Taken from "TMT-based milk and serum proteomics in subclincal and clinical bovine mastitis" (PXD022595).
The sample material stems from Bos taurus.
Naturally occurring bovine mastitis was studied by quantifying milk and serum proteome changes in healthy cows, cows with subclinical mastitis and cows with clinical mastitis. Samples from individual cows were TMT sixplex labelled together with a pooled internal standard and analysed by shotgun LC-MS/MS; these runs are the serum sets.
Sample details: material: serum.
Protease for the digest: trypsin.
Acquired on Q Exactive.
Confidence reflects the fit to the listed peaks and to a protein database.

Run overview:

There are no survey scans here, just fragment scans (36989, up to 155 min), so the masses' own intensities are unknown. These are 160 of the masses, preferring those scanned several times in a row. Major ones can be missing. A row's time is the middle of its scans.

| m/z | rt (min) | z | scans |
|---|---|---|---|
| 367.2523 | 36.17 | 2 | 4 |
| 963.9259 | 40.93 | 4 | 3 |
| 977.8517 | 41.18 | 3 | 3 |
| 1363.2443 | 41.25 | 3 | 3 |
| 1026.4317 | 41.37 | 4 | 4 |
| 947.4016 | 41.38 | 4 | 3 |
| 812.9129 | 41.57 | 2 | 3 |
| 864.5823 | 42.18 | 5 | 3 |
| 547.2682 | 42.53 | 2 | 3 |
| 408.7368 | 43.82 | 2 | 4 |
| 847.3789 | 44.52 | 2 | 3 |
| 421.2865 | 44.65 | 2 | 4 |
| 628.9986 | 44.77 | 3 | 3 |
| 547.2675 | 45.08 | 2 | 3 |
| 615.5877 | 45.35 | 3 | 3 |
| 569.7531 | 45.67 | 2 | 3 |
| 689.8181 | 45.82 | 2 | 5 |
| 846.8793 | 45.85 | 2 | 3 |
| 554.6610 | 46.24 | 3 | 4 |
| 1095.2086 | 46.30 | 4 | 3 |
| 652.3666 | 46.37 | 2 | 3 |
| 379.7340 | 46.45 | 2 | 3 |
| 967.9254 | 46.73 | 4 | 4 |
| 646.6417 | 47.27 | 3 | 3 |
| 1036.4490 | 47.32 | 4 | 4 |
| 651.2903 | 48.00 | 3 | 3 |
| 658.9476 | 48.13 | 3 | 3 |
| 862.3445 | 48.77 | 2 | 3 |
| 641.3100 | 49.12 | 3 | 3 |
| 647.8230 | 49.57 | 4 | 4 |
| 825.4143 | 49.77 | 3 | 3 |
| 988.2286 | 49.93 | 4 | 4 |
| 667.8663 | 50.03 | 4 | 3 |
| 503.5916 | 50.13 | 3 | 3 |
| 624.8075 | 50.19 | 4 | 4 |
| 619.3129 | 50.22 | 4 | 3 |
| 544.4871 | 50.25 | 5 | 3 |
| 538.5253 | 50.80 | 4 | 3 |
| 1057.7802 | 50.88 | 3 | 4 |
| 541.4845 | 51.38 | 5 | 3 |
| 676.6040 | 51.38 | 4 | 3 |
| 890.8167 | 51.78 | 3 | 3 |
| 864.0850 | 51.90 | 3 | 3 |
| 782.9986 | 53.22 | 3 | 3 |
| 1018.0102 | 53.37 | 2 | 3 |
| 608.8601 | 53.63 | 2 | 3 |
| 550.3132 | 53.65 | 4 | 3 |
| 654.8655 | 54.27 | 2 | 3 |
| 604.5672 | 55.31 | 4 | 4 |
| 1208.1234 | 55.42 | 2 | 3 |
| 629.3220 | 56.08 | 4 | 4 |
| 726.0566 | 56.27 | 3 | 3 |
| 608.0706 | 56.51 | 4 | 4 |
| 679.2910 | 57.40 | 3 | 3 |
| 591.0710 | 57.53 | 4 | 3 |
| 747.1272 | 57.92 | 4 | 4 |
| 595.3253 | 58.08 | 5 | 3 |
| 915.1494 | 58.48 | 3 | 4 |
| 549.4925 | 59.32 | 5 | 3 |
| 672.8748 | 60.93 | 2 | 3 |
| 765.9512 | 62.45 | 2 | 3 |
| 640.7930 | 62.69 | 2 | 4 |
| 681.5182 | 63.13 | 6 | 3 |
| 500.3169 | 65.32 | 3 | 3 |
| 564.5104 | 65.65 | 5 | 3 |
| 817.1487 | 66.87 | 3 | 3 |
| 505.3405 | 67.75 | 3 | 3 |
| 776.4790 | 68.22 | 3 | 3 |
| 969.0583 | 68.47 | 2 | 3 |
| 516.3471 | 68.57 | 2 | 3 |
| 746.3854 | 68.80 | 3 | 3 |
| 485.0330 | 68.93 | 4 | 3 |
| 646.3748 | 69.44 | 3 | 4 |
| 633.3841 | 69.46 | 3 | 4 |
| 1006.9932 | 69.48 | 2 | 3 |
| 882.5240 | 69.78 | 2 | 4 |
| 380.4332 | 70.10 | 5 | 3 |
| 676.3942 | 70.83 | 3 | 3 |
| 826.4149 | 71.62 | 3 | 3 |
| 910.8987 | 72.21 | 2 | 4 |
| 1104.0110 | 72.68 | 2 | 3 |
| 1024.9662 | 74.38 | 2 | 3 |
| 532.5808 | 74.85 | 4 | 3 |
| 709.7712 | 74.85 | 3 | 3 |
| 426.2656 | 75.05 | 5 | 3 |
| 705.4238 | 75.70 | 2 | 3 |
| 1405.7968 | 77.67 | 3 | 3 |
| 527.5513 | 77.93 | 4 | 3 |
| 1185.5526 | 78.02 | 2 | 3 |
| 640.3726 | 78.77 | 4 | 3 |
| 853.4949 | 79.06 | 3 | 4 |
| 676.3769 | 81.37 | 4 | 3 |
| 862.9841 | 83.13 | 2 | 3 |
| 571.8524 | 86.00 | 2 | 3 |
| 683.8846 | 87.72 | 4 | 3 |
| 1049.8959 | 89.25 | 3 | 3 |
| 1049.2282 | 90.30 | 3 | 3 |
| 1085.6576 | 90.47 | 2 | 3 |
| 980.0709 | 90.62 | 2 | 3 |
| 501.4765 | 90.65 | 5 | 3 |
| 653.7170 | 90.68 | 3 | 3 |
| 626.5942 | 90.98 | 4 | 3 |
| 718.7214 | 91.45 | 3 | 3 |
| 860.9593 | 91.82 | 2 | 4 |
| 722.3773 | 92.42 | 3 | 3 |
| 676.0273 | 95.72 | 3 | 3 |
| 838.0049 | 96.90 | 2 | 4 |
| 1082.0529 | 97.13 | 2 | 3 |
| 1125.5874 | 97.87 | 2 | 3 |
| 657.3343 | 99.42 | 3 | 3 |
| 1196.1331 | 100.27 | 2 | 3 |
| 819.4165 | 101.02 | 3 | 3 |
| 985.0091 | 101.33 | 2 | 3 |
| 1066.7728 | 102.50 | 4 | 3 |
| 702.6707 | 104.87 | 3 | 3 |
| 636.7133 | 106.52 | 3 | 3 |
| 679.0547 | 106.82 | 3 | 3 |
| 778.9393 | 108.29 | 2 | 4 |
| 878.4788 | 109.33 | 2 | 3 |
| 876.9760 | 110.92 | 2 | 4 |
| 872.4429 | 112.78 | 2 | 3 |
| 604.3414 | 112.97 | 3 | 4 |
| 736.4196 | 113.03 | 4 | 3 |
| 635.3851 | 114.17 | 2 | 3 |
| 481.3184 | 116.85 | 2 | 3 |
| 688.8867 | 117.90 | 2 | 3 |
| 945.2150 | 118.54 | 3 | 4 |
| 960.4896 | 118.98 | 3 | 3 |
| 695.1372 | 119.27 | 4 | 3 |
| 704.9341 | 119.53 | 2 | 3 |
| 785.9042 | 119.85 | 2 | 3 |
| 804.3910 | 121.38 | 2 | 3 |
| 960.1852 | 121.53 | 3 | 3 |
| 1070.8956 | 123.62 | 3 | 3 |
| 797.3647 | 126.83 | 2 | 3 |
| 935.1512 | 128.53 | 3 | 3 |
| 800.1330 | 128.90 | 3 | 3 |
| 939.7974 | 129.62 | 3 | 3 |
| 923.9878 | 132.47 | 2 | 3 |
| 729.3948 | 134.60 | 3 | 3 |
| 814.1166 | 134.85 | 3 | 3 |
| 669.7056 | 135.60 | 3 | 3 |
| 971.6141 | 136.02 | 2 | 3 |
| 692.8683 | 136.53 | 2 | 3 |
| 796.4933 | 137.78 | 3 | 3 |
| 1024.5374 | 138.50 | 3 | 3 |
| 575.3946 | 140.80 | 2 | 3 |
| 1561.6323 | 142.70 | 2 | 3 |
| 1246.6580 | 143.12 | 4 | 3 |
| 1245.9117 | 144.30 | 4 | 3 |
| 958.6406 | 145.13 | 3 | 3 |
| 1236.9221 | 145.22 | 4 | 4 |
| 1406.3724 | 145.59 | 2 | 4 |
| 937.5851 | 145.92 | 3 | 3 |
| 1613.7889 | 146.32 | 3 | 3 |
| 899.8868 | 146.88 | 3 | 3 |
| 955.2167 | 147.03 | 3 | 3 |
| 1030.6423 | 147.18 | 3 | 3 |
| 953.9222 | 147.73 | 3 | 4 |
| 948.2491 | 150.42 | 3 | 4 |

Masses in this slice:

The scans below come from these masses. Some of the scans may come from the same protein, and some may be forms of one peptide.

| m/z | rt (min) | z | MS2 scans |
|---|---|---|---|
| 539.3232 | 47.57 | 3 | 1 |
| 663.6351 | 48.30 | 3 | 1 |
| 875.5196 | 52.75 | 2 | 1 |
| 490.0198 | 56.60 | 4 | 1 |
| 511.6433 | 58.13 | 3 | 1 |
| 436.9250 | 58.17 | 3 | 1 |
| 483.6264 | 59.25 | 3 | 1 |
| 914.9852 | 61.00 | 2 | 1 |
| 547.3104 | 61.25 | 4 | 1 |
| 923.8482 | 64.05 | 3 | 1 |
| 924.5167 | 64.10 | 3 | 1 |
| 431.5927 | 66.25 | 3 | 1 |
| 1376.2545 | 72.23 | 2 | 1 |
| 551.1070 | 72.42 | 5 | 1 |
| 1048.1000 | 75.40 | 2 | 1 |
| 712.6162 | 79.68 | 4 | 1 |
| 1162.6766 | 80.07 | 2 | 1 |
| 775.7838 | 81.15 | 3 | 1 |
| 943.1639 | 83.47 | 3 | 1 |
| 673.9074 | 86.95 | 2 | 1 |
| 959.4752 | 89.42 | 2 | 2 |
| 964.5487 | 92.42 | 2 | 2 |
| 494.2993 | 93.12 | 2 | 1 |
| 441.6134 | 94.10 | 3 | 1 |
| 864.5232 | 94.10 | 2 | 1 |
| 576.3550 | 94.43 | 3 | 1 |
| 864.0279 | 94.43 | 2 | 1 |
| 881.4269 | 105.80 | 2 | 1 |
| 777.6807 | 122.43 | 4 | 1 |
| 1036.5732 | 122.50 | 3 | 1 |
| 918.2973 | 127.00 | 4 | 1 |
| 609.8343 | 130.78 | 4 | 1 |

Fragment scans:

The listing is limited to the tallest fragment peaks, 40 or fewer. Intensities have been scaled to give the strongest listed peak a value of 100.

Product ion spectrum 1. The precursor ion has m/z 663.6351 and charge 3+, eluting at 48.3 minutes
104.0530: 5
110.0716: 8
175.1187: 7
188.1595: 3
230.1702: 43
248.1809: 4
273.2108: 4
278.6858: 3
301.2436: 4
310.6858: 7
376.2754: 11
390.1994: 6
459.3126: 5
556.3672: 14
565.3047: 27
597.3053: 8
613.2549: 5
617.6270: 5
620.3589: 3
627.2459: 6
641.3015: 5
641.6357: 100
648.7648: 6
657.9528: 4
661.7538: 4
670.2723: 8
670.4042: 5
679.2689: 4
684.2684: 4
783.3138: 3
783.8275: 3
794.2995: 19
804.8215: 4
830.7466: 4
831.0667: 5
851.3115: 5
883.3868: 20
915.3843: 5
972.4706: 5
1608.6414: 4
What it could be:
#1 [TMT6plex]-C[Carbamidomethyl]C[Carbamidomethyl]EDGMRDNPM[Oxidation]K[TMT6plex] via the M+2 peak: probable, 95%
Fragment annotation:
y1 +K[TMT6plex]: 376.28
y3 +PM[Oxidation]: 620.36
y3^2: 310.69
y8^2: 597.31
b1 +[TMT6plex]-C[Carbamidomethyl]: 390.20
b3 +C[Carbamidomethyl]E: 679.27
b4 +D: 794.30
b5 +G: 851.31
b8^2 +MRD: 627.25
b9^2 +N: 684.27
y2-CH4SO: 459.31
y3-CH4SO: 556.37
y3-CH4SO^2: 278.69
y4-CH4SO: 670.40
y8-CH4SO^2: 565.30
prec-CH4SO^3: 641.64
Imm-M: 104.05
intact tag: 230.17

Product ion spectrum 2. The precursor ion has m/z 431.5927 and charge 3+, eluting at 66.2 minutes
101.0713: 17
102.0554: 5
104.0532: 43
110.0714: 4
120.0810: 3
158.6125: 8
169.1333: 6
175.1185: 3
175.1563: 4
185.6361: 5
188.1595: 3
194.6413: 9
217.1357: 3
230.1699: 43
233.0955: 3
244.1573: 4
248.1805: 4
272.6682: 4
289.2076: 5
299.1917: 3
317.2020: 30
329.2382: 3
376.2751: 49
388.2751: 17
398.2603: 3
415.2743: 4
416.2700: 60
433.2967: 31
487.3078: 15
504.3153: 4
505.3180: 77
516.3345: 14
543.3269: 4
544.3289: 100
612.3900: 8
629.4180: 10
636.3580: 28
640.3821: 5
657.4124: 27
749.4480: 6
What it could be:
#1 [TMT6plex]-SVQLMEK[TMT6plex]: confident, 99%
Fragment annotation:
y1 +K[TMT6plex]: 376.28
y2 +E: 505.32
y3 +M: 636.36
y4 +L: 749.45
b1 +[TMT6plex]-S: 317.20
b2 +V: 416.27
b3 +Q: 544.33
b4 +L: 657.41
y2-H2O: 487.31
y2-H2O^2: 244.16
b2-H2O: 398.26
b4-NH3: 640.38
a1: 289.21
a2: 388.28
a3: 516.33
a4: 629.42
Imm-Q: 101.07
Imm-E: 102.06
Imm-M: 104.05
intact tag: 230.17

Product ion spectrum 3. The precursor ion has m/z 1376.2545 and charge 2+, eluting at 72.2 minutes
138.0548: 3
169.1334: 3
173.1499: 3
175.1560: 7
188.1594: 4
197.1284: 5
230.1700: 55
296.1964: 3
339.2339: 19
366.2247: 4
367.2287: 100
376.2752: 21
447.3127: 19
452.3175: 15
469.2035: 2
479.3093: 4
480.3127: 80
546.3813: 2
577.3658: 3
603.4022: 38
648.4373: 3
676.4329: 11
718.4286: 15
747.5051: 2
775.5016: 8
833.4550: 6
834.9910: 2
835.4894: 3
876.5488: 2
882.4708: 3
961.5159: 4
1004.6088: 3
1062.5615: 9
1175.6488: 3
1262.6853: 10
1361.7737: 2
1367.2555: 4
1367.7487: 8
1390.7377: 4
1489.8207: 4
What it could be:
#1 [TMT6plex]-HIPVVTQGSNVQSLTQDDGVAK[TMT6plex]: confident, 99%
Fragment annotation:
y1 +K[TMT6plex]: 376.28
y2 +A: 447.31
y3 +V: 546.38
y4 +G: 603.40
y5 +D: 718.43
y6 +D: 833.46
y7 +Q: 961.52
y8 +T: 1062.56
y9 +L: 1175.65
y11 +QS: 1390.74
b1 +[TMT6plex]-H: 367.23
b2 +I: 480.31
b3 +P: 577.37
b4 +V: 676.43
b5 +V: 775.50
b6 +T: 876.55
b7 +Q: 1004.61
b11: 1361.77
b12 +Q: 1489.82
a1: 339.23
a2: 452.32
a4: 648.44
a5: 747.51
prec-H2O^2: 1367.26
prec-NH3^2: 1367.75
int PV-CO: 169.13
int PV: 197.13
int PVV: 296.20
intact tag: 230.17

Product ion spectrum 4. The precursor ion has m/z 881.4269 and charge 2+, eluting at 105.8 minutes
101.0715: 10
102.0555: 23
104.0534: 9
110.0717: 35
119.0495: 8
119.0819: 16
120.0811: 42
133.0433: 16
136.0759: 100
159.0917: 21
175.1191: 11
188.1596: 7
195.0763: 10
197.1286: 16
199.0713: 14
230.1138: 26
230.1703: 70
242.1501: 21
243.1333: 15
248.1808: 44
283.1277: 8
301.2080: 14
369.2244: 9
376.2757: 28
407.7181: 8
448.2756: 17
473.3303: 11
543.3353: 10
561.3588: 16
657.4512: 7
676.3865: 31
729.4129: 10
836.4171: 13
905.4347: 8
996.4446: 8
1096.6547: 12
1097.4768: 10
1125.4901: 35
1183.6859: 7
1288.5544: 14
What it could be:
#1 [TMT6plex]-AFLDC[Carbamidomethyl]C[Carbamidomethyl]EYITQL: confident, 99%
Fragment annotation:
b1 +[TMT6plex]-A: 301.21
b2 +F: 448.28
b3 +L: 561.36
b4 +D: 676.39
b5 +C[Carbamidomethyl]: 836.42
b6 +C[Carbamidomethyl]: 996.44
b7 +E: 1125.49
b8 +Y: 1288.55
y2-H2O: 242.15
y2-NH3: 243.13
Imm-Q: 101.07
Imm-E: 102.06
Imm-F: 120.08
Imm-C(cam): 133.04
Imm-Y: 136.08
intact tag: 230.17

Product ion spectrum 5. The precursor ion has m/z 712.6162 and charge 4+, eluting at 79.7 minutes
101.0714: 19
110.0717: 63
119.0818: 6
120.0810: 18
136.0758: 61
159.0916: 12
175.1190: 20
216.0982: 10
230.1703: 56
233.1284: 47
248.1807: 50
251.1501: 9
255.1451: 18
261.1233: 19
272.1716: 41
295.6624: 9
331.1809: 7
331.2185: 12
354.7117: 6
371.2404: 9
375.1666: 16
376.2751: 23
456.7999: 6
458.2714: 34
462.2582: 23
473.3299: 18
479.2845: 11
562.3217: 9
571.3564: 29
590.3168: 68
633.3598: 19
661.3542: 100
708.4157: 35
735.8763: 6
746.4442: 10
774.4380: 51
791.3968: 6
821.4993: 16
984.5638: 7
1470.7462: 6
What it could be:
#1 [TMT6plex]-TMQALPYNTQGNSNNYLHLSVPR: confident, 99%
Fragment annotation:
y1 +R: 175.12
y2 +P: 272.17
y3 +V: 371.24
y4 +S: 458.27
y5 +L: 571.36
y6 +H: 708.42
y6^2: 354.71
y7 +L: 821.50
y8 +Y: 984.56
y13: 1470.75
y13^2: 735.88
b1 +[TMT6plex]-T: 331.22
b2 +M: 462.26
b3 +Q: 590.32
b4 +A: 661.35
b5 +L: 774.44
y2-NH3: 255.15
y14-NH3^2: 791.40
a3: 562.32
a4: 633.36
a5: 746.44
int NT: 216.10
int PY-CO: 233.13
int LH: 251.15
int PY: 261.12
int PYN: 375.17
Imm-Q: 101.07
Imm-H: 110.07
Imm-Y: 136.08
intact tag: 230.17

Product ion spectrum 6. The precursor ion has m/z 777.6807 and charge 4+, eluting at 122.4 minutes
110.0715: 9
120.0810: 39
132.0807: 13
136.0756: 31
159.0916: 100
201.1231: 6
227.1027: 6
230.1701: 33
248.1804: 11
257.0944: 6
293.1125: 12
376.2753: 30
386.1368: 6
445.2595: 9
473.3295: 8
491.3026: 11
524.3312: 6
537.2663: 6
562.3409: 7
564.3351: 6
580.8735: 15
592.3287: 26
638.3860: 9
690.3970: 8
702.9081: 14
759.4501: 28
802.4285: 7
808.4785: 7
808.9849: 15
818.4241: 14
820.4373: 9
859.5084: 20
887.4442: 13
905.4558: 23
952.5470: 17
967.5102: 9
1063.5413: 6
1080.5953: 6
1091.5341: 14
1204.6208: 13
What it could be:
#1 [TMT6plex]-SQFPESWLWTVIEDLK[TMT6plex]QADK[TMT6plex]: confident, 99%
Fragment annotation:
y1 +K[TMT6plex]: 376.28
y2 +D: 491.30
y3 +A: 562.34
y4 +Q: 690.40
y5^2 +K[TMT6plex]: 524.33
y6^2 +L: 580.87
y7^2 +D: 638.39
y8^2 +E: 702.91
y9^2 +I: 759.45
y10^2 +V: 808.98
y11^2 +T: 859.51
y12^2 +W: 952.55
b2 +[TMT6plex]-SQ: 445.26
b3 +F: 592.33
b5 +PE: 818.42
b6 +S: 905.46
b7 +W: 1091.53
b8 +L: 1204.62
b6-H2O: 887.44
a3: 564.34
a7: 1063.54
int TV: 201.12
int PE: 227.10
Imm-F: 120.08
Imm-W: 159.09
intact tag: 230.17

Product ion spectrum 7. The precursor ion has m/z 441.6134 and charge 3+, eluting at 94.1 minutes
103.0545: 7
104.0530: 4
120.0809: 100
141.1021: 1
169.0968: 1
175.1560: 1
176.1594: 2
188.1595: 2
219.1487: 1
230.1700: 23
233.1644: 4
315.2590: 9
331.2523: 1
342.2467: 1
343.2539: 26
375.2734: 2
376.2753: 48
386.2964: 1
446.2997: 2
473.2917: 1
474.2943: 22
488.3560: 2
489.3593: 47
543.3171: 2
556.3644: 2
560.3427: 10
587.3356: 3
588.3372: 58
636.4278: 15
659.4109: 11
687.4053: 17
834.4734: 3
What it could be:
#1 [TMT6plex]-LMNVFLK[TMT6plex]: confident, 99%
Fragment annotation:
y1 +K[TMT6plex]: 376.28
y2 +L: 489.36
y3 +F: 636.43
b1 +[TMT6plex]-L: 343.25
b2 +M: 474.29
b3 +N: 588.34
b4 +V: 687.41
b5 +F: 834.47
a1: 315.26
a2: 446.30
a3: 560.34
a4: 659.41
Imm-M: 104.05
Imm-F: 120.08
intact tag: 230.17

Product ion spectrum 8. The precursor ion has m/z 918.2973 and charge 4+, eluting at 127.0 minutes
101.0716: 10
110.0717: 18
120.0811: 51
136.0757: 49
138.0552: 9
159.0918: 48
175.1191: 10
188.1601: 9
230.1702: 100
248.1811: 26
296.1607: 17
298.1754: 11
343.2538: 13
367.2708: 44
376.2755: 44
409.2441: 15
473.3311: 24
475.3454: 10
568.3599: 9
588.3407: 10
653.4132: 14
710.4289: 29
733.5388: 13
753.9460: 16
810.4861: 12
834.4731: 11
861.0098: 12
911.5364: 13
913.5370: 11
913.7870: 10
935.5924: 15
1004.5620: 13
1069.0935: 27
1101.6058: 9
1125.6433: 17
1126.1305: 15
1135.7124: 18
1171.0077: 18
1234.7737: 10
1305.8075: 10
What it could be:
#1 [TMT6plex]-LMNVFLK[TMT6plex]DSITTWEILAVSLSDK[TMT6plex]K[TMT6plex] via the M+2 peak: confident, 99%
Fragment annotation:
y1 +K[TMT6plex]: 376.28
y2 +K[TMT6plex]: 733.54
y2^2: 367.27
y4 +SD: 935.59
y6 +SL: 1135.71
y6^2: 568.36
y7 +V: 1234.77
y8 +A: 1305.81
y8^2: 653.41
b1 +[TMT6plex]-L: 343.25
b3 +MN: 588.34
b5 +VF: 834.47
b8^2 +LK[TMT6plex]D: 710.43
b9^2 +S: 753.95
b10^2 +I: 810.49
b11^2 +T: 861.01
b12^2 +T: 911.54
b13^2 +W: 1004.56
b14^2 +E: 1069.09
b15^2 +I: 1125.64
prec-NH3^4: 913.54
Imm-F: 120.08
Imm-W: 159.09
intact tag: 230.17
prec-NH3^4 iso1: 913.79

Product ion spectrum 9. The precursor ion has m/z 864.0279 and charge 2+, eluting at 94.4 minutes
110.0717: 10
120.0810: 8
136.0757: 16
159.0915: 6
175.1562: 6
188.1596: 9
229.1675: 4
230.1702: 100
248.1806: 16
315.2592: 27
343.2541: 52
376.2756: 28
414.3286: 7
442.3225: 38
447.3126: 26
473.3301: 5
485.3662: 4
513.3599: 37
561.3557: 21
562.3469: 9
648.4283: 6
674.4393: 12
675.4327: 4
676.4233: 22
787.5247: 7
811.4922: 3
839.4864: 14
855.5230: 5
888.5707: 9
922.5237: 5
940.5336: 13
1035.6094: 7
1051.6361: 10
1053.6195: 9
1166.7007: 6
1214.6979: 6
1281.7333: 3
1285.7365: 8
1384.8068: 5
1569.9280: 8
What it could be:
#1 [TMT6plex]-LVAYYTLINAK[TMT6plex]: confident, 99%
Fragment annotation:
y1 +K[TMT6plex]: 376.28
y2 +A: 447.31
y3 +N: 561.36
y4 +I: 674.44
y5 +L: 787.52
y6 +T: 888.57
y7 +Y: 1051.64
y8 +Y: 1214.70
y9 +A: 1285.74
y10 +V: 1384.81
b1 +[TMT6plex]-L: 343.25
b2 +V: 442.32
b3 +A: 513.36
b4 +Y: 676.42
b5 +Y: 839.49
b6 +T: 940.53
b7 +L: 1053.62
b8 +I: 1166.70
b6-H2O: 922.52
b7-H2O: 1035.61
a1: 315.26
a2: 414.33
a3: 485.37
a4: 648.43
a5: 811.49
prec-NH3^2: 855.52
Imm-Y: 136.08
intact tag: 230.17

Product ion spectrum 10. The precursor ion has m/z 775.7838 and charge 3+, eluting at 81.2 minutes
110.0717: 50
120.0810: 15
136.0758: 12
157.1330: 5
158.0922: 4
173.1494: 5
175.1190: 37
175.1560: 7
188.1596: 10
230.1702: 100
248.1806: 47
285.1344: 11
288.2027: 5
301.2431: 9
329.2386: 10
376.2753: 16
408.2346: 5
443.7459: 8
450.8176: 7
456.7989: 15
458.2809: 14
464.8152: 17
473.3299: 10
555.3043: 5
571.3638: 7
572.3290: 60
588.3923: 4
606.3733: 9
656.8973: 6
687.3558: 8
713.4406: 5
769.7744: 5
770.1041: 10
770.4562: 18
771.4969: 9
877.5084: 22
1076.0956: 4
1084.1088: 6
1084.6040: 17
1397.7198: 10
What it could be:
#1 [TMT6plex]-VELK[TMT6plex]PGETLNVN[Deamidated]FHLR: confident, 99%
Fragment annotation:
y1 +R: 175.12
y2 +L: 288.20
y4 +FH: 572.33
y5 +N[Deamidated]: 687.36
y12: 1397.72
b1 +[TMT6plex]-V: 329.24
b2 +E: 458.28
b3 +L: 571.36
b4^2 +K[TMT6plex]: 464.82
b7^2 +PGE: 606.37
b8^2 +T: 656.90
b9^2 +L: 713.44
b10^2 +N: 770.46
b12^2 +VN[Deamidated]: 877.51
y1-NH3: 158.09
y3-NH3: 408.23
y4-NH3: 555.30
a1: 301.24
prec-H2O^3: 769.77
prec-NH3^3: 770.10
int FH: 285.13
Imm-H: 110.07
Imm-F: 120.08
intact tag: 230.17

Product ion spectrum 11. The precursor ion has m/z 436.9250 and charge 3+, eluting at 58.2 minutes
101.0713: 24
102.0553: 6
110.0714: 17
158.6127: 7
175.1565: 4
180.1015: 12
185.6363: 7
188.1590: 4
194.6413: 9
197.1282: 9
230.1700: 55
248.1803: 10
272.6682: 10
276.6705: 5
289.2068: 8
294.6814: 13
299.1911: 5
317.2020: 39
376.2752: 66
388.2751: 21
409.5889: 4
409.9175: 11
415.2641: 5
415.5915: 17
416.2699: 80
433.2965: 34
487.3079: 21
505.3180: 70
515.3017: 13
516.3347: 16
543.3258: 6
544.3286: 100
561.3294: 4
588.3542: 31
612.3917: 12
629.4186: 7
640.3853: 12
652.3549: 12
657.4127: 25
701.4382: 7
Against scan 2, the neutral mass is about 16.00 Da heavier. The peaks in common include scan 2's b1, b2, b3, b4, y1 and y2. Moved by the same mass: scan 2's y3 to 652.35.
What it could be:
#1 [TMT6plex]-SVQLM[Oxidation]EK[TMT6plex]: confident, 99%
Fragment annotation:
y1 +K[TMT6plex]: 376.28
y2 +E: 505.32
y3 +M[Oxidation]: 652.35
b1 +[TMT6plex]-S: 317.20
b2 +V: 416.27
b3 +Q: 544.33
b4 +L: 657.41
y2-H2O: 487.31
y3-CH4SO: 588.35
y4-CH4SO: 701.44
b4-NH3: 640.39
a1: 289.21
a2: 388.28
a3: 516.33
a4: 629.42
prec-CH4SO^3: 415.59
Imm-Q: 101.07
Imm-E: 102.06
intact tag: 230.17

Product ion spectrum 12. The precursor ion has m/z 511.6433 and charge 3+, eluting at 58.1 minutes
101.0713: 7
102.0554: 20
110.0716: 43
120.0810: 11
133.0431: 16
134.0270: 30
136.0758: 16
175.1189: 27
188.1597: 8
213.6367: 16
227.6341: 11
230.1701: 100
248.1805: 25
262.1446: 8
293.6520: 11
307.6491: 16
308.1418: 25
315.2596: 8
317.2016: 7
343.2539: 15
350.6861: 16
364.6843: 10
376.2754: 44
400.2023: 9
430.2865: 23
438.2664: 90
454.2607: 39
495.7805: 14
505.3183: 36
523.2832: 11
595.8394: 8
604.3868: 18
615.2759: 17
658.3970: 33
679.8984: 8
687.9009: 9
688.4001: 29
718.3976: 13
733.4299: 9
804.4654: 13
What it could be:
#1 [TMT6plex]-LSIN[Deamidated]TQNK[TMT6plex]R: confident, 98%
Fragment annotation:
y1 +R: 175.12
y5^2: 438.27
y6^2 +N[Deamidated]: 495.78
y8^2 +SI: 595.84
b1 +[TMT6plex]-L: 343.25
b2 +S: 430.29
b4 +IN[Deamidated]: 658.40
a1: 315.26
Imm-Q: 101.07
intact tag: 230.17

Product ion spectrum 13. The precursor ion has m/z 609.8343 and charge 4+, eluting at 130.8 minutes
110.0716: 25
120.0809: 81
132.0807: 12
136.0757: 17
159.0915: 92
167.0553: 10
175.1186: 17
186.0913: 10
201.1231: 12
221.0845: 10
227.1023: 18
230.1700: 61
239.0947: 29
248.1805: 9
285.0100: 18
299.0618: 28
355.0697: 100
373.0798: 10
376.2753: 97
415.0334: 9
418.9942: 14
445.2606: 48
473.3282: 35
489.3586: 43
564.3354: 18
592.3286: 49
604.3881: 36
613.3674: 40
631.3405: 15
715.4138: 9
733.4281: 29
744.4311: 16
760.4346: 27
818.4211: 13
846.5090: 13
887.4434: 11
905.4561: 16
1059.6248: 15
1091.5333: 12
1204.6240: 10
Against scan 6, the neutral mass is about 671.39 Da lighter. Shared peaks include that scan's b2, b3, b5, b6, b7, b8 and y1.
What it could be:
#1 [TMT6plex]-SQFPESWLWTVIEDLK[TMT6plex]: confident, 99%
Fragment annotation:
y1 +K[TMT6plex]: 376.28
y2 +L: 489.36
y3 +D: 604.39
y4 +E: 733.43
y5 +I: 846.51
b2 +[TMT6plex]-SQ: 445.26
b3 +F: 592.33
b5 +PE: 818.42
b6 +S: 905.46
b7 +W: 1091.53
b8 +L: 1204.62
y4-H2O: 715.41
b6-H2O: 887.44
a3: 564.34
int TV: 201.12
int PE: 227.10
Imm-F: 120.08
Imm-W: 159.09
intact tag: 230.17

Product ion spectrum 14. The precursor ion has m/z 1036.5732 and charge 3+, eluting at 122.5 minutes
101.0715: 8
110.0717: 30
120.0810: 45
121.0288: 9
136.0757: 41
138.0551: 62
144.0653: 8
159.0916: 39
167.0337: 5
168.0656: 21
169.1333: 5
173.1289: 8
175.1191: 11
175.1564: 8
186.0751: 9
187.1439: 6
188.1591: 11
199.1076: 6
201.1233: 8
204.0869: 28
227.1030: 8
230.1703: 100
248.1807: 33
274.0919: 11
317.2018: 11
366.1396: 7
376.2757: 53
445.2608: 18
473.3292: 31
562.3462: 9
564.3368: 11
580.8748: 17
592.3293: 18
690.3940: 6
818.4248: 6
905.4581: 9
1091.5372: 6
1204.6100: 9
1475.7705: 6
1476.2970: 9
Same neutral mass as scan 6, in a different charge state and at about the same time. Shared peaks include scan 6's b3, b5, b6, b7, b8, y1, y4 and y6^2.
What it could be:
#1 [TMT6plex]-SQFPESWLWTVIEDLK[TMT6plex]QADK[TMT6plex]: confident, 99%
Fragment annotation:
y1 +K[TMT6plex]: 376.28
y4 +QAD: 690.39
y6^2 +LK[TMT6plex]: 580.87
b1 +[TMT6plex]-S: 317.20
b2 +Q: 445.26
b3 +F: 592.33
b5 +PE: 818.42
b6 +S: 905.46
b7 +W: 1091.54
b8 +L: 1204.61
a3: 564.34
Imm-Q: 101.07
Imm-F: 120.08
Imm-W: 159.09
intact tag: 230.17

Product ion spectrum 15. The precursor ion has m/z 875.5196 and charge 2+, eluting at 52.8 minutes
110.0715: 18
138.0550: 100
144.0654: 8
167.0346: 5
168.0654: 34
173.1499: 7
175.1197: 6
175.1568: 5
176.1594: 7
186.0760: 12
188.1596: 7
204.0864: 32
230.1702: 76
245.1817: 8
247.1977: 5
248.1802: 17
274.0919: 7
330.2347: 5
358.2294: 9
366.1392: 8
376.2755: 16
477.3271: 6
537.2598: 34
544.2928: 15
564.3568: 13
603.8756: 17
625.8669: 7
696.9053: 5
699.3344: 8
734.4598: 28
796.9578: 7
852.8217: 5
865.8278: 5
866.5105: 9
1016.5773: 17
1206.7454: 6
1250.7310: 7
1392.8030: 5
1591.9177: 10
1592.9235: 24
What it could be:
#1 [TMT6plex]-QADK[TMT6plex]N[Deamidated]GISTK[TMT6plex]: confident, 99%
Fragment annotation:
y1 +K[TMT6plex]: 376.28
y2 +T: 477.33
y3 +S: 564.36
y5 +GI: 734.46
y7 +K[TMT6plex]N[Deamidated]: 1206.75
y7^2: 603.88
y9 +AD: 1392.80
y9^2: 696.91
b1 +[TMT6plex]-Q: 358.23
b3 +AD: 544.29
b5 +K[TMT6plex]N[Deamidated]: 1016.58
a1: 330.23
prec-H2O^2: 866.51
intact tag: 230.17

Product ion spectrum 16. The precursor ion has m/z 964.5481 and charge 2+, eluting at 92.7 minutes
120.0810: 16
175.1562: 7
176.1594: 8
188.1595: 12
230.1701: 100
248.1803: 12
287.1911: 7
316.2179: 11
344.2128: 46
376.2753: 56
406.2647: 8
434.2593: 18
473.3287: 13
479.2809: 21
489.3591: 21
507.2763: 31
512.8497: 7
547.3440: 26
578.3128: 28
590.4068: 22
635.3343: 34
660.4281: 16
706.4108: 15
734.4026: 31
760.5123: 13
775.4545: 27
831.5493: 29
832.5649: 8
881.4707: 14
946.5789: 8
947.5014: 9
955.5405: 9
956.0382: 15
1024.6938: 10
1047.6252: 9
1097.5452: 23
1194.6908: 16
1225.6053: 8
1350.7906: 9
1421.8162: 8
What it could be:
#1 [TMT6plex]-NYAGVFTDAGLTLK[TMT6plex]: confident, 99%
Fragment annotation:
y1 +K[TMT6plex]: 376.28
y2 +L: 489.36
y3 +T: 590.41
y5 +GL: 760.51
y6 +A: 831.55
y7 +D: 946.58
y8 +T: 1047.63
y9 +F: 1194.69
y11 +GV: 1350.79
y12 +A: 1421.82
b1 +[TMT6plex]-N: 344.21
b2 +Y: 507.28
b3 +A: 578.31
b4 +G: 635.33
b5 +V: 734.40
b6 +F: 881.47
b8 +TD: 1097.55
b10 +AG: 1225.61
a1: 316.22
a2: 479.28
a5: 706.41
prec-H2O^2: 955.54
prec-NH3^2: 956.04
Imm-F: 120.08
intact tag: 230.17

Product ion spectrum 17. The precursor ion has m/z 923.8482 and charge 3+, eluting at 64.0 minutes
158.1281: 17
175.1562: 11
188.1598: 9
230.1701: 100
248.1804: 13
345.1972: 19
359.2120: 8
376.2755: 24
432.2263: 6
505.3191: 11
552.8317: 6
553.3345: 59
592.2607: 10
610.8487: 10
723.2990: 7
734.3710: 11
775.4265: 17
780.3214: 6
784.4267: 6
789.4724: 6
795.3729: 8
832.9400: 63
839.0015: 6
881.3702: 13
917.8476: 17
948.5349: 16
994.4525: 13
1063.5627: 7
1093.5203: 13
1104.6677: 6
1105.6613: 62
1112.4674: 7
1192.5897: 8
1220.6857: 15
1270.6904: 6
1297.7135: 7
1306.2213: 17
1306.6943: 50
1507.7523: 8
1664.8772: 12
What it could be:
#1 [TMT6plex]-DSC[Carbamidomethyl]MGTLVVK[TMT6plex]N[Deamidated]GGK[TMT6plex]EEK[TMT6plex]: confident, 99%
Fragment annotation:
y1 +K[TMT6plex]: 376.28
y2 +E: 505.32
y6: 1105.66
y6^2: 553.33
y7 +N[Deamidated]: 1220.69
y7^2: 610.85
y8^2 +K[TMT6plex]: 789.47
b1 +[TMT6plex]-D: 345.20
b2 +S: 432.23
b3 +C[Carbamidomethyl]: 592.26
b4 +M: 723.30
b5 +G: 780.32
b6 +T: 881.37
b7 +L: 994.45
b8 +V: 1093.52
b9 +V: 1192.59
b10^2 +K[TMT6plex]: 775.43
b11 +N[Deamidated]: 1664.88
b11^2: 832.94
prec-H2O^3: 917.85
intact tag: 230.17

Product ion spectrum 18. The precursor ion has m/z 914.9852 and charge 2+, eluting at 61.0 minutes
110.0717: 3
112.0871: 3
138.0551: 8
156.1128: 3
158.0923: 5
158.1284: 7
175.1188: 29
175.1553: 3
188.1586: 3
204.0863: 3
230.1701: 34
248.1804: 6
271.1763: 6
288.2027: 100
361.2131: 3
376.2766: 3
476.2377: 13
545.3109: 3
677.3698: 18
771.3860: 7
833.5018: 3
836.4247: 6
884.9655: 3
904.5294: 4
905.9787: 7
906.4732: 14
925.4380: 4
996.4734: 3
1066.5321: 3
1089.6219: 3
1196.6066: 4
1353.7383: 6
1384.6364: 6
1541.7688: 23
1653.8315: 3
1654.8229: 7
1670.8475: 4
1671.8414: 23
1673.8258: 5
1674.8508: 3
What it could be:
#1 [TMT6plex]-MDK[TMT6plex]AGQYSSDLR: confident, 99%
Fragment annotation:
y1 +R: 175.12
y2 +L: 288.20
y8: 925.44
y9 +A: 996.47
y10 +K[TMT6plex]: 1353.74
y10^2: 677.37
b1 +[TMT6plex]-M: 361.21
b2 +D: 476.24
b3 +K[TMT6plex]: 833.50
b4 +A: 904.53
b6 +GQ: 1089.62
b6^2: 545.31
b10: 1541.77
b10^2: 771.39
y1-NH3: 158.09
y2-NH3: 271.18
prec-H2O^2: 905.98
prec-NH3^2: 906.47
Imm-R-NH3: 112.09
intact tag: 230.17

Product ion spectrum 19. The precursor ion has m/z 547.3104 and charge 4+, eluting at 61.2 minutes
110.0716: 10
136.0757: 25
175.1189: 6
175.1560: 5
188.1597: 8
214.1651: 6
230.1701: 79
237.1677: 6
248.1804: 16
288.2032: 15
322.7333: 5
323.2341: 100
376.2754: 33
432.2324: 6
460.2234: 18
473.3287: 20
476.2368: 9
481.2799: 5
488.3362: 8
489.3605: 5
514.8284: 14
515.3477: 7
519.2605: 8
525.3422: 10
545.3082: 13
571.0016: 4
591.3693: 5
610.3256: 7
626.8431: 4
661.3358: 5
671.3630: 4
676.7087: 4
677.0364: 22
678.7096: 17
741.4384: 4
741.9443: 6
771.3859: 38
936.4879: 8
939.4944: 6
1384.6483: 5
Against scan 18, this peptide measures about 357.26 Da heavier. Shared peaks include that scan's b2, b6^2 and b10^2.
What it could be:
#1 [TMT6plex]-MDK[TMT6plex]AGQYSSDLRK[TMT6plex]: confident, 99%
Fragment annotation:
y1 +K[TMT6plex]: 376.28
y3^2 +LR: 323.23
y11^3: 571.00
b2 +[TMT6plex]-MD: 476.24
b5^2 +K[TMT6plex]AG: 481.28
b6^2 +Q: 545.31
b7^2 +Y: 626.84
b10^2 +SSD: 771.39
y2-NH3: 515.35
Imm-Y: 136.08
intact tag: 230.17

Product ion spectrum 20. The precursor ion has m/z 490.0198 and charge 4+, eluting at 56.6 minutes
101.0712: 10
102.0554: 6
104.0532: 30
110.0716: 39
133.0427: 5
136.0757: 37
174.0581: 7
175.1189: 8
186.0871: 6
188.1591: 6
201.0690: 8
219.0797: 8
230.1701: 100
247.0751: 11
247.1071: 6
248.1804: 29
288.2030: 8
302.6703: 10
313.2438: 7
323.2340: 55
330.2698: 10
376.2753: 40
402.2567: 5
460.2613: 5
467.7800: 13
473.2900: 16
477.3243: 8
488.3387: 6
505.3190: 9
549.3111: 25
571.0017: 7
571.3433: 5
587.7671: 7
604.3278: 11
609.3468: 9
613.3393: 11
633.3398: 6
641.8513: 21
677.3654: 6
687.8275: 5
Relative to scan 19, this peptide measures about 229.16 Da lighter. The peaks in common include that scan's y1, y3^2 and y11^3. Moved by the same mass: that scan's b2 to 247.08.
What it could be:
#1 MDK[TMT6plex]AGQYSSDLRK[TMT6plex]: confident, 99%
Fragment annotation:
y1 +K[TMT6plex]: 376.28
y3^2 +LR: 323.23
y6^2 +SSD: 467.78
y7^2 +Y: 549.31
y8^2 +Q: 613.34
y9^2 +G: 641.85
y10^2 +A: 677.37
y11^3 +K[TMT6plex]: 571.00
y12^3 +D: 609.35
b2 +MD: 247.08
b3 +K[TMT6plex]: 604.33
b3^2: 302.67
y9-NH3^2: 633.34
a2: 219.08
int GQ: 186.09
int DK[TMT6plex]: 473.29
Imm-Q: 101.07
Imm-M: 104.05
Imm-Y: 136.08
intact tag: 230.17

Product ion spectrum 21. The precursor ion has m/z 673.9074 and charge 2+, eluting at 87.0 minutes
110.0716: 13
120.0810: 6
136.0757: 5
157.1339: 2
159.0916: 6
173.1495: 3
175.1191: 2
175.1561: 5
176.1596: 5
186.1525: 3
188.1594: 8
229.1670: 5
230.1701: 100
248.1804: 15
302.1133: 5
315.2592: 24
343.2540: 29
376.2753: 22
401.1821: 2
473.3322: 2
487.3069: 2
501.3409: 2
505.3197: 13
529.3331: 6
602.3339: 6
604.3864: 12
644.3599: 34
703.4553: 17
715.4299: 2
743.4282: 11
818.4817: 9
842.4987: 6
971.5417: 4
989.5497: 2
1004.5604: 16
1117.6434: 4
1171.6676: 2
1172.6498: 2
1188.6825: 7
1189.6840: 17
What it could be:
#1 [TMT6plex]-IWDVVEK[TMT6plex]: confident, 99%
Fragment annotation:
y1 +K[TMT6plex]: 376.28
y2 +E: 505.32
y3 +V: 604.39
y4 +V: 703.46
y5 +D: 818.48
y6 +W: 1004.56
b1 +[TMT6plex]-I: 343.25
b2 +W: 529.33
b3 +D: 644.36
b4 +V: 743.43
b5 +V: 842.50
b6 +E: 971.54
y2-H2O: 487.31
a1: 315.26
a2: 501.34
a4: 715.43
int WD: 302.11
int WDV: 401.18
Imm-W: 159.09
intact tag: 230.17

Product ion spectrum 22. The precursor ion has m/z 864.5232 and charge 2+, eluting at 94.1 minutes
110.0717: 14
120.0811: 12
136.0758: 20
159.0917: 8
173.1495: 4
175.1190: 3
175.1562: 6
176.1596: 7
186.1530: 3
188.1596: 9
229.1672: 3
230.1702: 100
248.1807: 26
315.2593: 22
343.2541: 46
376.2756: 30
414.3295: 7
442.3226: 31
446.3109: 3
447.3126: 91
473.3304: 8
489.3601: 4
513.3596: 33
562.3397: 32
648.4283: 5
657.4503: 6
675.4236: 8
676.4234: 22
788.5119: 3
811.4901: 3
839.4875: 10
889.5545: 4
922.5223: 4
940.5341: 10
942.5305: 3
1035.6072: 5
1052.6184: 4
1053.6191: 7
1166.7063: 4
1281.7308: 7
Relative to scan 9, the neutral mass is about 0.99 Da heavier. The peaks in common include scan 9's b3, b4, b5, b6, b7, b8, y1 and y2. Shifted by that mass: that scan's y3 to 562.34, y4 to 675.42, y5 to 788.51, y6 to 889.55, y7 to 1052.62.
What it could be:
#1 [TMT6plex]-LVAYYTLIN[Deamidated]AK[TMT6plex]: confident, 99%
Fragment annotation:
y1 +K[TMT6plex]: 376.28
y2 +A: 447.31
y3 +N[Deamidated]: 562.34
y4 +I: 675.42
y5 +L: 788.51
y6 +T: 889.55
y7 +Y: 1052.62
b1 +[TMT6plex]-L: 343.25
b2 +V: 442.32
b3 +A: 513.36
b4 +Y: 676.42
b5 +Y: 839.49
b6 +T: 940.53
b7 +L: 1053.62
b8 +I: 1166.71
b9 +N[Deamidated]: 1281.73
b6-H2O: 922.52
b7-H2O: 1035.61
a1: 315.26
a2: 414.33
a4: 648.43
a5: 811.49
Imm-Y: 136.08
intact tag: 230.17

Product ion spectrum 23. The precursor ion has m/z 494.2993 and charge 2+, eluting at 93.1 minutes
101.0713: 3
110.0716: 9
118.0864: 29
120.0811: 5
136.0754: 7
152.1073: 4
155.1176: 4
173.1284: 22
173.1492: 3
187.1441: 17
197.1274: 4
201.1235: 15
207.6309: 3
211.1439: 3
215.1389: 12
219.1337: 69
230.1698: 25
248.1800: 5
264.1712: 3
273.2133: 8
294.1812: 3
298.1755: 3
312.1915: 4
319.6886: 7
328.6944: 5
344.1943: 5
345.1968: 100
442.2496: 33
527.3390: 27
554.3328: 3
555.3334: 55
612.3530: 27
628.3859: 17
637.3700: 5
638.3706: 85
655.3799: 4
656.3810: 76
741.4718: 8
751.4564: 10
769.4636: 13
What it could be:
#1 [TMT6plex]-DPLTITV: confident, 99%
Fragment annotation:
y1 +V: 118.09
y2 +T: 219.13
b1 +[TMT6plex]-D: 345.20
b2 +P: 442.25
b3 +L: 555.33
b4 +T: 656.38
b5 +I: 769.46
y2-H2O: 201.12
b4-H2O: 638.37
b5-H2O: 751.46
a3: 527.34
a4: 628.39
a5: 741.47
int LT-CO: 187.14
int LT-H2O: 197.13
int PL: 211.14
int LT: 215.14
int PLT-H2O: 294.18
int PLT: 312.19
intact tag: 230.17

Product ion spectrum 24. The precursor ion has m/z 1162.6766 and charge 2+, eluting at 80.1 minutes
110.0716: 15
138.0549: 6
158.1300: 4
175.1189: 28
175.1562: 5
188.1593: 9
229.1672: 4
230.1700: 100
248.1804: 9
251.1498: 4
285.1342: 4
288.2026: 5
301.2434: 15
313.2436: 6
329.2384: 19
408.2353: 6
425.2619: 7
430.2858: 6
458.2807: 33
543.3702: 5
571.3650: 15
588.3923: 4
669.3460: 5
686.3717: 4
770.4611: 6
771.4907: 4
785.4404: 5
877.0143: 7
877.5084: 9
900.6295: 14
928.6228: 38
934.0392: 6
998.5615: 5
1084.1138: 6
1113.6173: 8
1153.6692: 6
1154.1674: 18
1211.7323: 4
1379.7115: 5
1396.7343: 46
Against scan 10, the neutral mass is about 0.99 Da lighter. Recurring here: scan 10's b1, b2, b3, b10^2, y1 and y2. Moved by the same mass, divided by the ion's charge: that scan's b12^2 to 877.01, y5 to 686.37, y12 to 1396.73.
What it could be:
#1 [TMT6plex]-VELK[TMT6plex]PGETLNVNFHLR: confident, 99%
Fragment annotation:
y1 +R: 175.12
y2 +L: 288.20
y3 +H: 425.26
y5 +NF: 686.37
y6 +V: 785.44
y9 +TLN: 1113.62
y12 +PGE: 1396.73
y14^2 +LK[TMT6plex]: 934.04
y15^2 +E: 998.56
b1 +[TMT6plex]-V: 329.24
b2 +E: 458.28
b3 +L: 571.37
b4 +K[TMT6plex]: 928.62
b7 +PGE: 1211.73
b10^2 +TLN: 770.46
b12^2 +VN: 877.01
y3-NH3: 408.24
y5-NH3: 669.35
y12-NH3: 1379.71
a1: 301.24
a2: 430.29
a3: 543.37
a4: 900.63
prec-H2O^2: 1153.67
prec-NH3^2: 1154.17
int HL: 251.15
int FH: 285.13
Imm-H: 110.07
intact tag: 230.17
b12^2 iso1: 877.51

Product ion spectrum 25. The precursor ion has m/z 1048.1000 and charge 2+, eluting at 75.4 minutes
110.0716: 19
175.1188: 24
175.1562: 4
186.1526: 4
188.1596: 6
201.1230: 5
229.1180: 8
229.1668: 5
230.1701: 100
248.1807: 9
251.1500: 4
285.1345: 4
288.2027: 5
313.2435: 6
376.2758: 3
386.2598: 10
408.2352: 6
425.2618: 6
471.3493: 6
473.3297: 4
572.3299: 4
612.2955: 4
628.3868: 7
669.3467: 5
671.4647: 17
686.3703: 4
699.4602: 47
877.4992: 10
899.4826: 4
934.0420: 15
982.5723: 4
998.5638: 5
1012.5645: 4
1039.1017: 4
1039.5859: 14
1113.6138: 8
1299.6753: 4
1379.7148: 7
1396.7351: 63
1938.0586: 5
Compared with scan 24, the neutral mass is about 229.15 Da lighter. Shared peaks include scan 24's y1, y2, y3, y5, y9, y12, y14^2 and y15^2. Shifted by that mass: that scan's b4 to 699.46, b7 to 982.57.
What it could be:
#1 VELK[TMT6plex]PGETLNVNFHLR: confident, 99%
Fragment annotation:
y1 +R: 175.12
y2 +L: 288.20
y3 +H: 425.26
y4 +F: 572.33
y5 +N: 686.37
y7 +NV: 899.48
y8 +L: 1012.56
y9 +T: 1113.61
y11 +GE: 1299.68
y12 +P: 1396.74
y13^2 +K[TMT6plex]: 877.50
y14^2 +L: 934.04
y15^2 +E: 998.56
b2 +VE: 229.12
b4 +LK[TMT6plex]: 699.46
b7 +PGE: 982.57
y3-NH3: 408.24
y5-NH3: 669.35
y12-NH3: 1379.71
a2: 201.12
a4: 671.46
prec-NH3^2: 1039.59
int HL: 251.15
int FH: 285.13
int LK[TMT6plex]: 471.35
int PGETLN: 612.30
Imm-H: 110.07
intact tag: 230.17

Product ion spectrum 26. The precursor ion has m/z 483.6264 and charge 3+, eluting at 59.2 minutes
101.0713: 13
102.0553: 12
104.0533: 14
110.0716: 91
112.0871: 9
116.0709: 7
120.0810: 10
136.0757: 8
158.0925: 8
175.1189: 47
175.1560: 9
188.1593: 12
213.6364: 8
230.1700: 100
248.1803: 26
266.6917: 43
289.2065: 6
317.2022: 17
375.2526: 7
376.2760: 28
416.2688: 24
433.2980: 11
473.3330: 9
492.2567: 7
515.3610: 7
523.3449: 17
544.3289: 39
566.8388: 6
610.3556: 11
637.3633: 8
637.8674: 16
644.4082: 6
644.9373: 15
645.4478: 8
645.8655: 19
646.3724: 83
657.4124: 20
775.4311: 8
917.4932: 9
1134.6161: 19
Against scan 2, this peptide measures about 156.10 Da heavier. The peaks in common include that scan's b1, b2, b3 and b4.
What it could be:
#1 [TMT6plex]-SVQLMEK[TMT6plex]R: confident, 99%
Fragment annotation:
y1 +R: 175.12
y2^2 +K[TMT6plex]: 266.69
y7^2: 566.84
b1 +[TMT6plex]-S: 317.20
b2 +V: 416.27
b3 +Q: 544.33
b4 +L: 657.41
b6 +ME: 917.49
y1-NH3: 158.09
y4-NH3: 775.43
a1: 289.21
Imm-Q: 101.07
Imm-E: 102.06
Imm-M: 104.05
Imm-R-NH3: 112.09
intact tag: 230.17

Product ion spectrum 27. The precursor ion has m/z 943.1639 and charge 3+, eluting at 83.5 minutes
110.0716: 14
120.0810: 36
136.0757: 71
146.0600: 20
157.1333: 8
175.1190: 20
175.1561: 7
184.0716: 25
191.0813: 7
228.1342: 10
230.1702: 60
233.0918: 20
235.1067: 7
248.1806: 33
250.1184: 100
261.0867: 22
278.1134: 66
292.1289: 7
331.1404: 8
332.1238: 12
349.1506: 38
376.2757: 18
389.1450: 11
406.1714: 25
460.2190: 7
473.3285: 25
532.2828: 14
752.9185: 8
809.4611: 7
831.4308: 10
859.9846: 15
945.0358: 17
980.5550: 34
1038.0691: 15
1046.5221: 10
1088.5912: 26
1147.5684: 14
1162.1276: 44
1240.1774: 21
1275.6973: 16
What it could be:
#1 NYAGVFTDAGLTLK[TMT6plex]TSQGLETQQR: confident, 99%
Fragment annotation:
y1 +R: 175.12
y4 +TQQ: 532.28
y7 +GLE: 831.43
y9 +SQ: 1046.52
y10 +T: 1147.57
y11^2 +K[TMT6plex]: 752.92
y12^2 +L: 809.46
y13^2 +T: 859.98
y15^2 +GL: 945.04
y16^2 +A: 980.56
y17^2 +D: 1038.07
y18^2 +T: 1088.59
y19^2 +F: 1162.13
y21^2 +GV: 1240.18
y22^2 +A: 1275.70
b2 +NY: 278.11
b3 +A: 349.15
b4 +G: 406.17
b2-NH3: 261.09
b3-H2O: 331.14
b3-NH3: 332.12
b4-NH3: 389.15
a2: 250.12
int AGV: 228.13
int YA: 235.11
int YAG: 292.13
Imm-F: 120.08
Imm-Y: 136.08
intact tag: 230.17

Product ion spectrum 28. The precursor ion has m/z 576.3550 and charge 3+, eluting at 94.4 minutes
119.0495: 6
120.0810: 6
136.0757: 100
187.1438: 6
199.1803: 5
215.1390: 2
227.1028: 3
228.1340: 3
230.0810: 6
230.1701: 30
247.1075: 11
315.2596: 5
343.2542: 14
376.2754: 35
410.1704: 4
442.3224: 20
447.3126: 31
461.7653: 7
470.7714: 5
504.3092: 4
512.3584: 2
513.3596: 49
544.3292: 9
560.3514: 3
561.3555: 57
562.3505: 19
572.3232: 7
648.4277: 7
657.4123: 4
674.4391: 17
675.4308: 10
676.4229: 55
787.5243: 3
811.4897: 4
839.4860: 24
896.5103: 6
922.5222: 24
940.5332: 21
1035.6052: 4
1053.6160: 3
Same neutral mass as scan 9, at another charge and at about the same time. Shared peaks include scan 9's b5, b6, b7, y1, y2, y3, y4 and y5.
What it could be:
#1 [TMT6plex]-LVAYYTLINAK[TMT6plex]: confident, 99%
Fragment annotation:
y1 +K[TMT6plex]: 376.28
y2 +A: 447.31
y3 +N: 561.36
y4 +I: 674.44
y5 +L: 787.52
b1 +[TMT6plex]-L: 343.25
b2 +V: 442.32
b3 +A: 513.36
b4 +Y: 676.42
b5 +Y: 839.49
b6 +T: 940.53
b7 +L: 1053.62
y3-NH3: 544.33
y4-NH3: 657.41
b6-H2O: 922.52
b7-H2O: 1035.61
a1: 315.26
a4: 648.43
a5: 811.49
int TL-CO: 187.14
int TL: 215.14
int IN: 228.13
Imm-Y: 136.08
intact tag: 230.17

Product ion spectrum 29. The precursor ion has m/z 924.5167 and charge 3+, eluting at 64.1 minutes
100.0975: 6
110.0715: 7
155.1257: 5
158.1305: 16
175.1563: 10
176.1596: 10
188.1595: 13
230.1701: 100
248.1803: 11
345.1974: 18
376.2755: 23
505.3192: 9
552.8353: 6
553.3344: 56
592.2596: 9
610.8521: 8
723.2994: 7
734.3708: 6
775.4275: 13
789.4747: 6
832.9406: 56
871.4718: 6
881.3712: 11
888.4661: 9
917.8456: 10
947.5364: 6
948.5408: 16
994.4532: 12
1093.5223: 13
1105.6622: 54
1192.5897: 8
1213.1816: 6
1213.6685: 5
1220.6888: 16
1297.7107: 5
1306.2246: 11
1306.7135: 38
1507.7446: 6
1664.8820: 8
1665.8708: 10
What it could be:
#1 [TMT6plex]-DSC[Carbamidomethyl]MGTLVVK[TMT6plex]N[Deamidated]GGK[TMT6plex]EEK[TMT6plex] via the M+2 peak: probable, 90%
Fragment annotation:
y1 +K[TMT6plex]: 376.28
y2 +E: 505.32
y6: 1105.66
y6^2: 553.33
y7 +N[Deamidated]: 1220.69
y7^2: 610.85
y8^2 +K[TMT6plex]: 789.47
y16^2: 1213.18
b1 +[TMT6plex]-D: 345.20
b3 +SC[Carbamidomethyl]: 592.26
b4 +M: 723.30
b6 +GT: 881.37
b7 +L: 994.45
b8 +V: 1093.52
b9 +V: 1192.59
b10^2 +K[TMT6plex]: 775.43
b11 +N[Deamidated]: 1664.88
b11^2: 832.94
prec-H2O^3: 917.85
intact tag: 230.17

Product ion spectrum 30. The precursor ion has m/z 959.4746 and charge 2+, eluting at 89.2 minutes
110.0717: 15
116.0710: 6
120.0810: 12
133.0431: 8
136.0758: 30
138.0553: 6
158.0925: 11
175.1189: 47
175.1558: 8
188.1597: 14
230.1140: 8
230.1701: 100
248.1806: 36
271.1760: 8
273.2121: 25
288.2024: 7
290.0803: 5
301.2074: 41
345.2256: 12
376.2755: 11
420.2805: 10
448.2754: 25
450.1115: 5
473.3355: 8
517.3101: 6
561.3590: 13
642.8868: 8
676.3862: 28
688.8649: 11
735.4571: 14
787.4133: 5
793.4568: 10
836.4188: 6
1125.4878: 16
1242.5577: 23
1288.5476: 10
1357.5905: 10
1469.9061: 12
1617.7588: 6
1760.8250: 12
Against scan 4, this peptide measures about 156.10 Da heavier. Shared peaks include scan 4's b1, b2, b3, b4, b5, b7 and b8.
What it could be:
#1 [TMT6plex]-AFLDC[Carbamidomethyl]C[Carbamidomethyl]EYITQLR: confident, 99%
Fragment annotation:
y1 +R: 175.12
y2 +L: 288.20
y4 +TQ: 517.31
y6 +YI: 793.46
y9 +C[Carbamidomethyl]C[Carbamidomethyl]E: 1242.56
y10 +D: 1357.59
b1 +[TMT6plex]-A: 301.21
b2 +F: 448.28
b3 +L: 561.36
b4 +D: 676.39
b5 +C[Carbamidomethyl]: 836.42
b7 +C[Carbamidomethyl]E: 1125.49
b8 +Y: 1288.55
y1-NH3: 158.09
y2-NH3: 271.18
a1: 273.21
a2: 420.28
int TQ: 230.11
int C[Carbamidomethyl]E: 290.08
int C[Carbamidomethyl]C[Carbamidomethyl]E: 450.11
Imm-F: 120.08
Imm-C(cam): 133.04
Imm-Y: 136.08
intact tag: 230.17

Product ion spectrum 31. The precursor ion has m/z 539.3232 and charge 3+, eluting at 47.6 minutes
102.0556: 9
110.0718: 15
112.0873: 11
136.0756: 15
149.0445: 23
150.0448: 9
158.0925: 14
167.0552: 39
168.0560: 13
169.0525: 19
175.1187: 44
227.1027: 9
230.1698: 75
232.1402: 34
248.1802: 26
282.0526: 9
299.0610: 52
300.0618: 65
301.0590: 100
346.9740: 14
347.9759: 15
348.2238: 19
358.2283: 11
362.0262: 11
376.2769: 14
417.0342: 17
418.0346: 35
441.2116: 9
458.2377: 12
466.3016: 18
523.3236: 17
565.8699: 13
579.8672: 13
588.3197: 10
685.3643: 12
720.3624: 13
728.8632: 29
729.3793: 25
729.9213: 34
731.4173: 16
What it could be:
#1 TK[TMT6plex]K[TMT6plex]DNIPEGR: confident, 99%
Fragment annotation:
y1 +R: 175.12
y2 +G: 232.14
y4 +PE: 458.24
y6 +NI: 685.36
b4^2: 466.30
b5^2 +N: 523.32
b6^2 +I: 579.87
y1-NH3: 158.09
y4-NH3: 441.21
Imm-E: 102.06
Imm-R-NH3: 112.09
intact tag: 230.17

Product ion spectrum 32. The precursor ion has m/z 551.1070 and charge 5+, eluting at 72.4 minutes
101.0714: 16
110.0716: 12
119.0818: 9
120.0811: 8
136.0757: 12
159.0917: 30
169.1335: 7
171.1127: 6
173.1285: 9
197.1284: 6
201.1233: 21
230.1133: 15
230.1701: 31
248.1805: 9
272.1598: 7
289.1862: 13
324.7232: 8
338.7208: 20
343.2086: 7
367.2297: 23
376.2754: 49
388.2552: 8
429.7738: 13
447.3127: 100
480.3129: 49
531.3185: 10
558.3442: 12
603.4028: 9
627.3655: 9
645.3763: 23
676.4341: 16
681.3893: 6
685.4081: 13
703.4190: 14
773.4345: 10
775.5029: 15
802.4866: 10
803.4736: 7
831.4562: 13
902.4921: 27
The same neutral mass as scan 3, in a different charge state and at about the same time. Recurring here: that scan's b1, b2, b4, b5, y1, y2 and y4.
What it could be:
#1 [TMT6plex]-HIPVVTQGSNVQSLTQDDGVAK[TMT6plex]: probable, 90%
Fragment annotation:
y1 +K[TMT6plex]: 376.28
y2 +A: 447.31
y4 +GV: 603.40
b1 +[TMT6plex]-H: 367.23
b2 +I: 480.31
b3^2 +P: 289.19
b4 +V: 676.43
b4^2: 338.72
b5 +V: 775.50
b5^2: 388.26
b8^2 +TQG: 531.32
b11^2 +SNV: 681.39
b6-H2O^2: 429.77
int PV-CO: 169.13
int VA: 171.11
int VT-CO: 173.13
int PV: 197.13
int VT: 201.12
int TQ: 230.11
Imm-Q: 101.07
Imm-H: 110.07
intact tag: 230.17

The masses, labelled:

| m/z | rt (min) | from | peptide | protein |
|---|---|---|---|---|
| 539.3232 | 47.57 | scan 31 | TK[TMT6plex]K[TMT6plex]DNIPEGR | C3 |
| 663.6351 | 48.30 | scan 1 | [TMT6plex]-C[Carbamidomethyl]C[Carbamidomethyl]EDGMRDNPM[Oxidation]K[TMT6plex] via the M+2 peak | C3 |
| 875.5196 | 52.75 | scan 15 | [TMT6plex]-QADK[TMT6plex]N[Deamidated]GISTK[TMT6plex] | C3 |
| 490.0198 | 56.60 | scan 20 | MDK[TMT6plex]AGQYSSDLRK[TMT6plex] | C3 |
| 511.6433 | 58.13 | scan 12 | [TMT6plex]-LSIN[Deamidated]TQNK[TMT6plex]R | C3 |
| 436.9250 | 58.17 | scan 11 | [TMT6plex]-SVQLM[Oxidation]EK[TMT6plex] | C3 |
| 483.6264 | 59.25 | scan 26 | [TMT6plex]-SVQLMEK[TMT6plex]R | C3 |
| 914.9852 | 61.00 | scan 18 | [TMT6plex]-MDK[TMT6plex]AGQYSSDLR | C3 |
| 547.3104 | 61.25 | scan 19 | [TMT6plex]-MDK[TMT6plex]AGQYSSDLRK[TMT6plex] | C3 |
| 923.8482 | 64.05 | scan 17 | [TMT6plex]-DSC[Carbamidomethyl]MGTLVVK[TMT6plex]N[Deamidated]GGK[TMT6plex]EEK[TMT6plex] | C3 |
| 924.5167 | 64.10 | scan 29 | [TMT6plex]-DSC[Carbamidomethyl]MGTLVVK[TMT6plex]N[Deamidated]GGK[TMT6plex]EEK[TMT6plex] via the M+2 peak | C3 |
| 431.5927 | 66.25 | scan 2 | [TMT6plex]-SVQLMEK[TMT6plex] | C3 |
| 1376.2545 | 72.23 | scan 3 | [TMT6plex]-HIPVVTQGSNVQSLTQDDGVAK[TMT6plex] | C3 |
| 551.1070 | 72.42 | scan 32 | [TMT6plex]-HIPVVTQGSNVQSLTQDDGVAK[TMT6plex] | C3 |
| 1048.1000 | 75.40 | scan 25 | VELK[TMT6plex]PGETLNVNFHLR | C3 |
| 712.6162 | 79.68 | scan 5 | [TMT6plex]-TMQALPYNTQGNSNNYLHLSVPR | C3 |
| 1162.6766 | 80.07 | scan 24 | [TMT6plex]-VELK[TMT6plex]PGETLNVNFHLR | C3 |
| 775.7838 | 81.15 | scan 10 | [TMT6plex]-VELK[TMT6plex]PGETLNVN[Deamidated]FHLR | C3 |
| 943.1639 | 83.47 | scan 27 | NYAGVFTDAGLTLK[TMT6plex]TSQGLETQQR | C3 |
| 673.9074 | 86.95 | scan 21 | [TMT6plex]-IWDVVEK[TMT6plex] | C3 |
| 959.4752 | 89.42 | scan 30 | [TMT6plex]-AFLDC[Carbamidomethyl]C[Carbamidomethyl]EYITQLR | C3 |
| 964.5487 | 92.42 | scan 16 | [TMT6plex]-NYAGVFTDAGLTLK[TMT6plex] | C3 |
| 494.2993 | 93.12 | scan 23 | [TMT6plex]-DPLTITV | C3 |
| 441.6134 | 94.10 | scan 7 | [TMT6plex]-LMNVFLK[TMT6plex] | C3 |
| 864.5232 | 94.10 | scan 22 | [TMT6plex]-LVAYYTLIN[Deamidated]AK[TMT6plex] | C3 |
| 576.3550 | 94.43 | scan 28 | [TMT6plex]-LVAYYTLINAK[TMT6plex] | C3 |
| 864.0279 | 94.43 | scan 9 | [TMT6plex]-LVAYYTLINAK[TMT6plex] | C3 |
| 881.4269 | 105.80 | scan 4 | [TMT6plex]-AFLDC[Carbamidomethyl]C[Carbamidomethyl]EYITQL | C3 |
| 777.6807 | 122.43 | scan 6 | [TMT6plex]-SQFPESWLWTVIEDLK[TMT6plex]QADK[TMT6plex] | C3 |
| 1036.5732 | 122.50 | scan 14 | [TMT6plex]-SQFPESWLWTVIEDLK[TMT6plex]QADK[TMT6plex] | C3 |
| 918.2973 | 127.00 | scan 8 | [TMT6plex]-LMNVFLK[TMT6plex]DSITTWEILAVSLSDK[TMT6plex]K[TMT6plex] via the M+2 peak | C3 |
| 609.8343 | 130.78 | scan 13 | [TMT6plex]-SQFPESWLWTVIEDLK[TMT6plex] | C3 |

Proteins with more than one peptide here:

- Scans 1, 2, 3, 4, 5, 6, 7, 8, 9, 10, 11, 12, 13, 14, 15, 16, 17, 18, 19, 20, 21, 22, 23, 24, 25, 26, 27, 28, 29, 30, 31 and 32: 23 peptides of Complement C3 (C3, Q2UVX4). These scans cover residues 385-422, 424-433, 438-476, 529-539, 555-571, 614-620, 632-655, 670-702, 721-733 and 763-812 of its 1661 residues.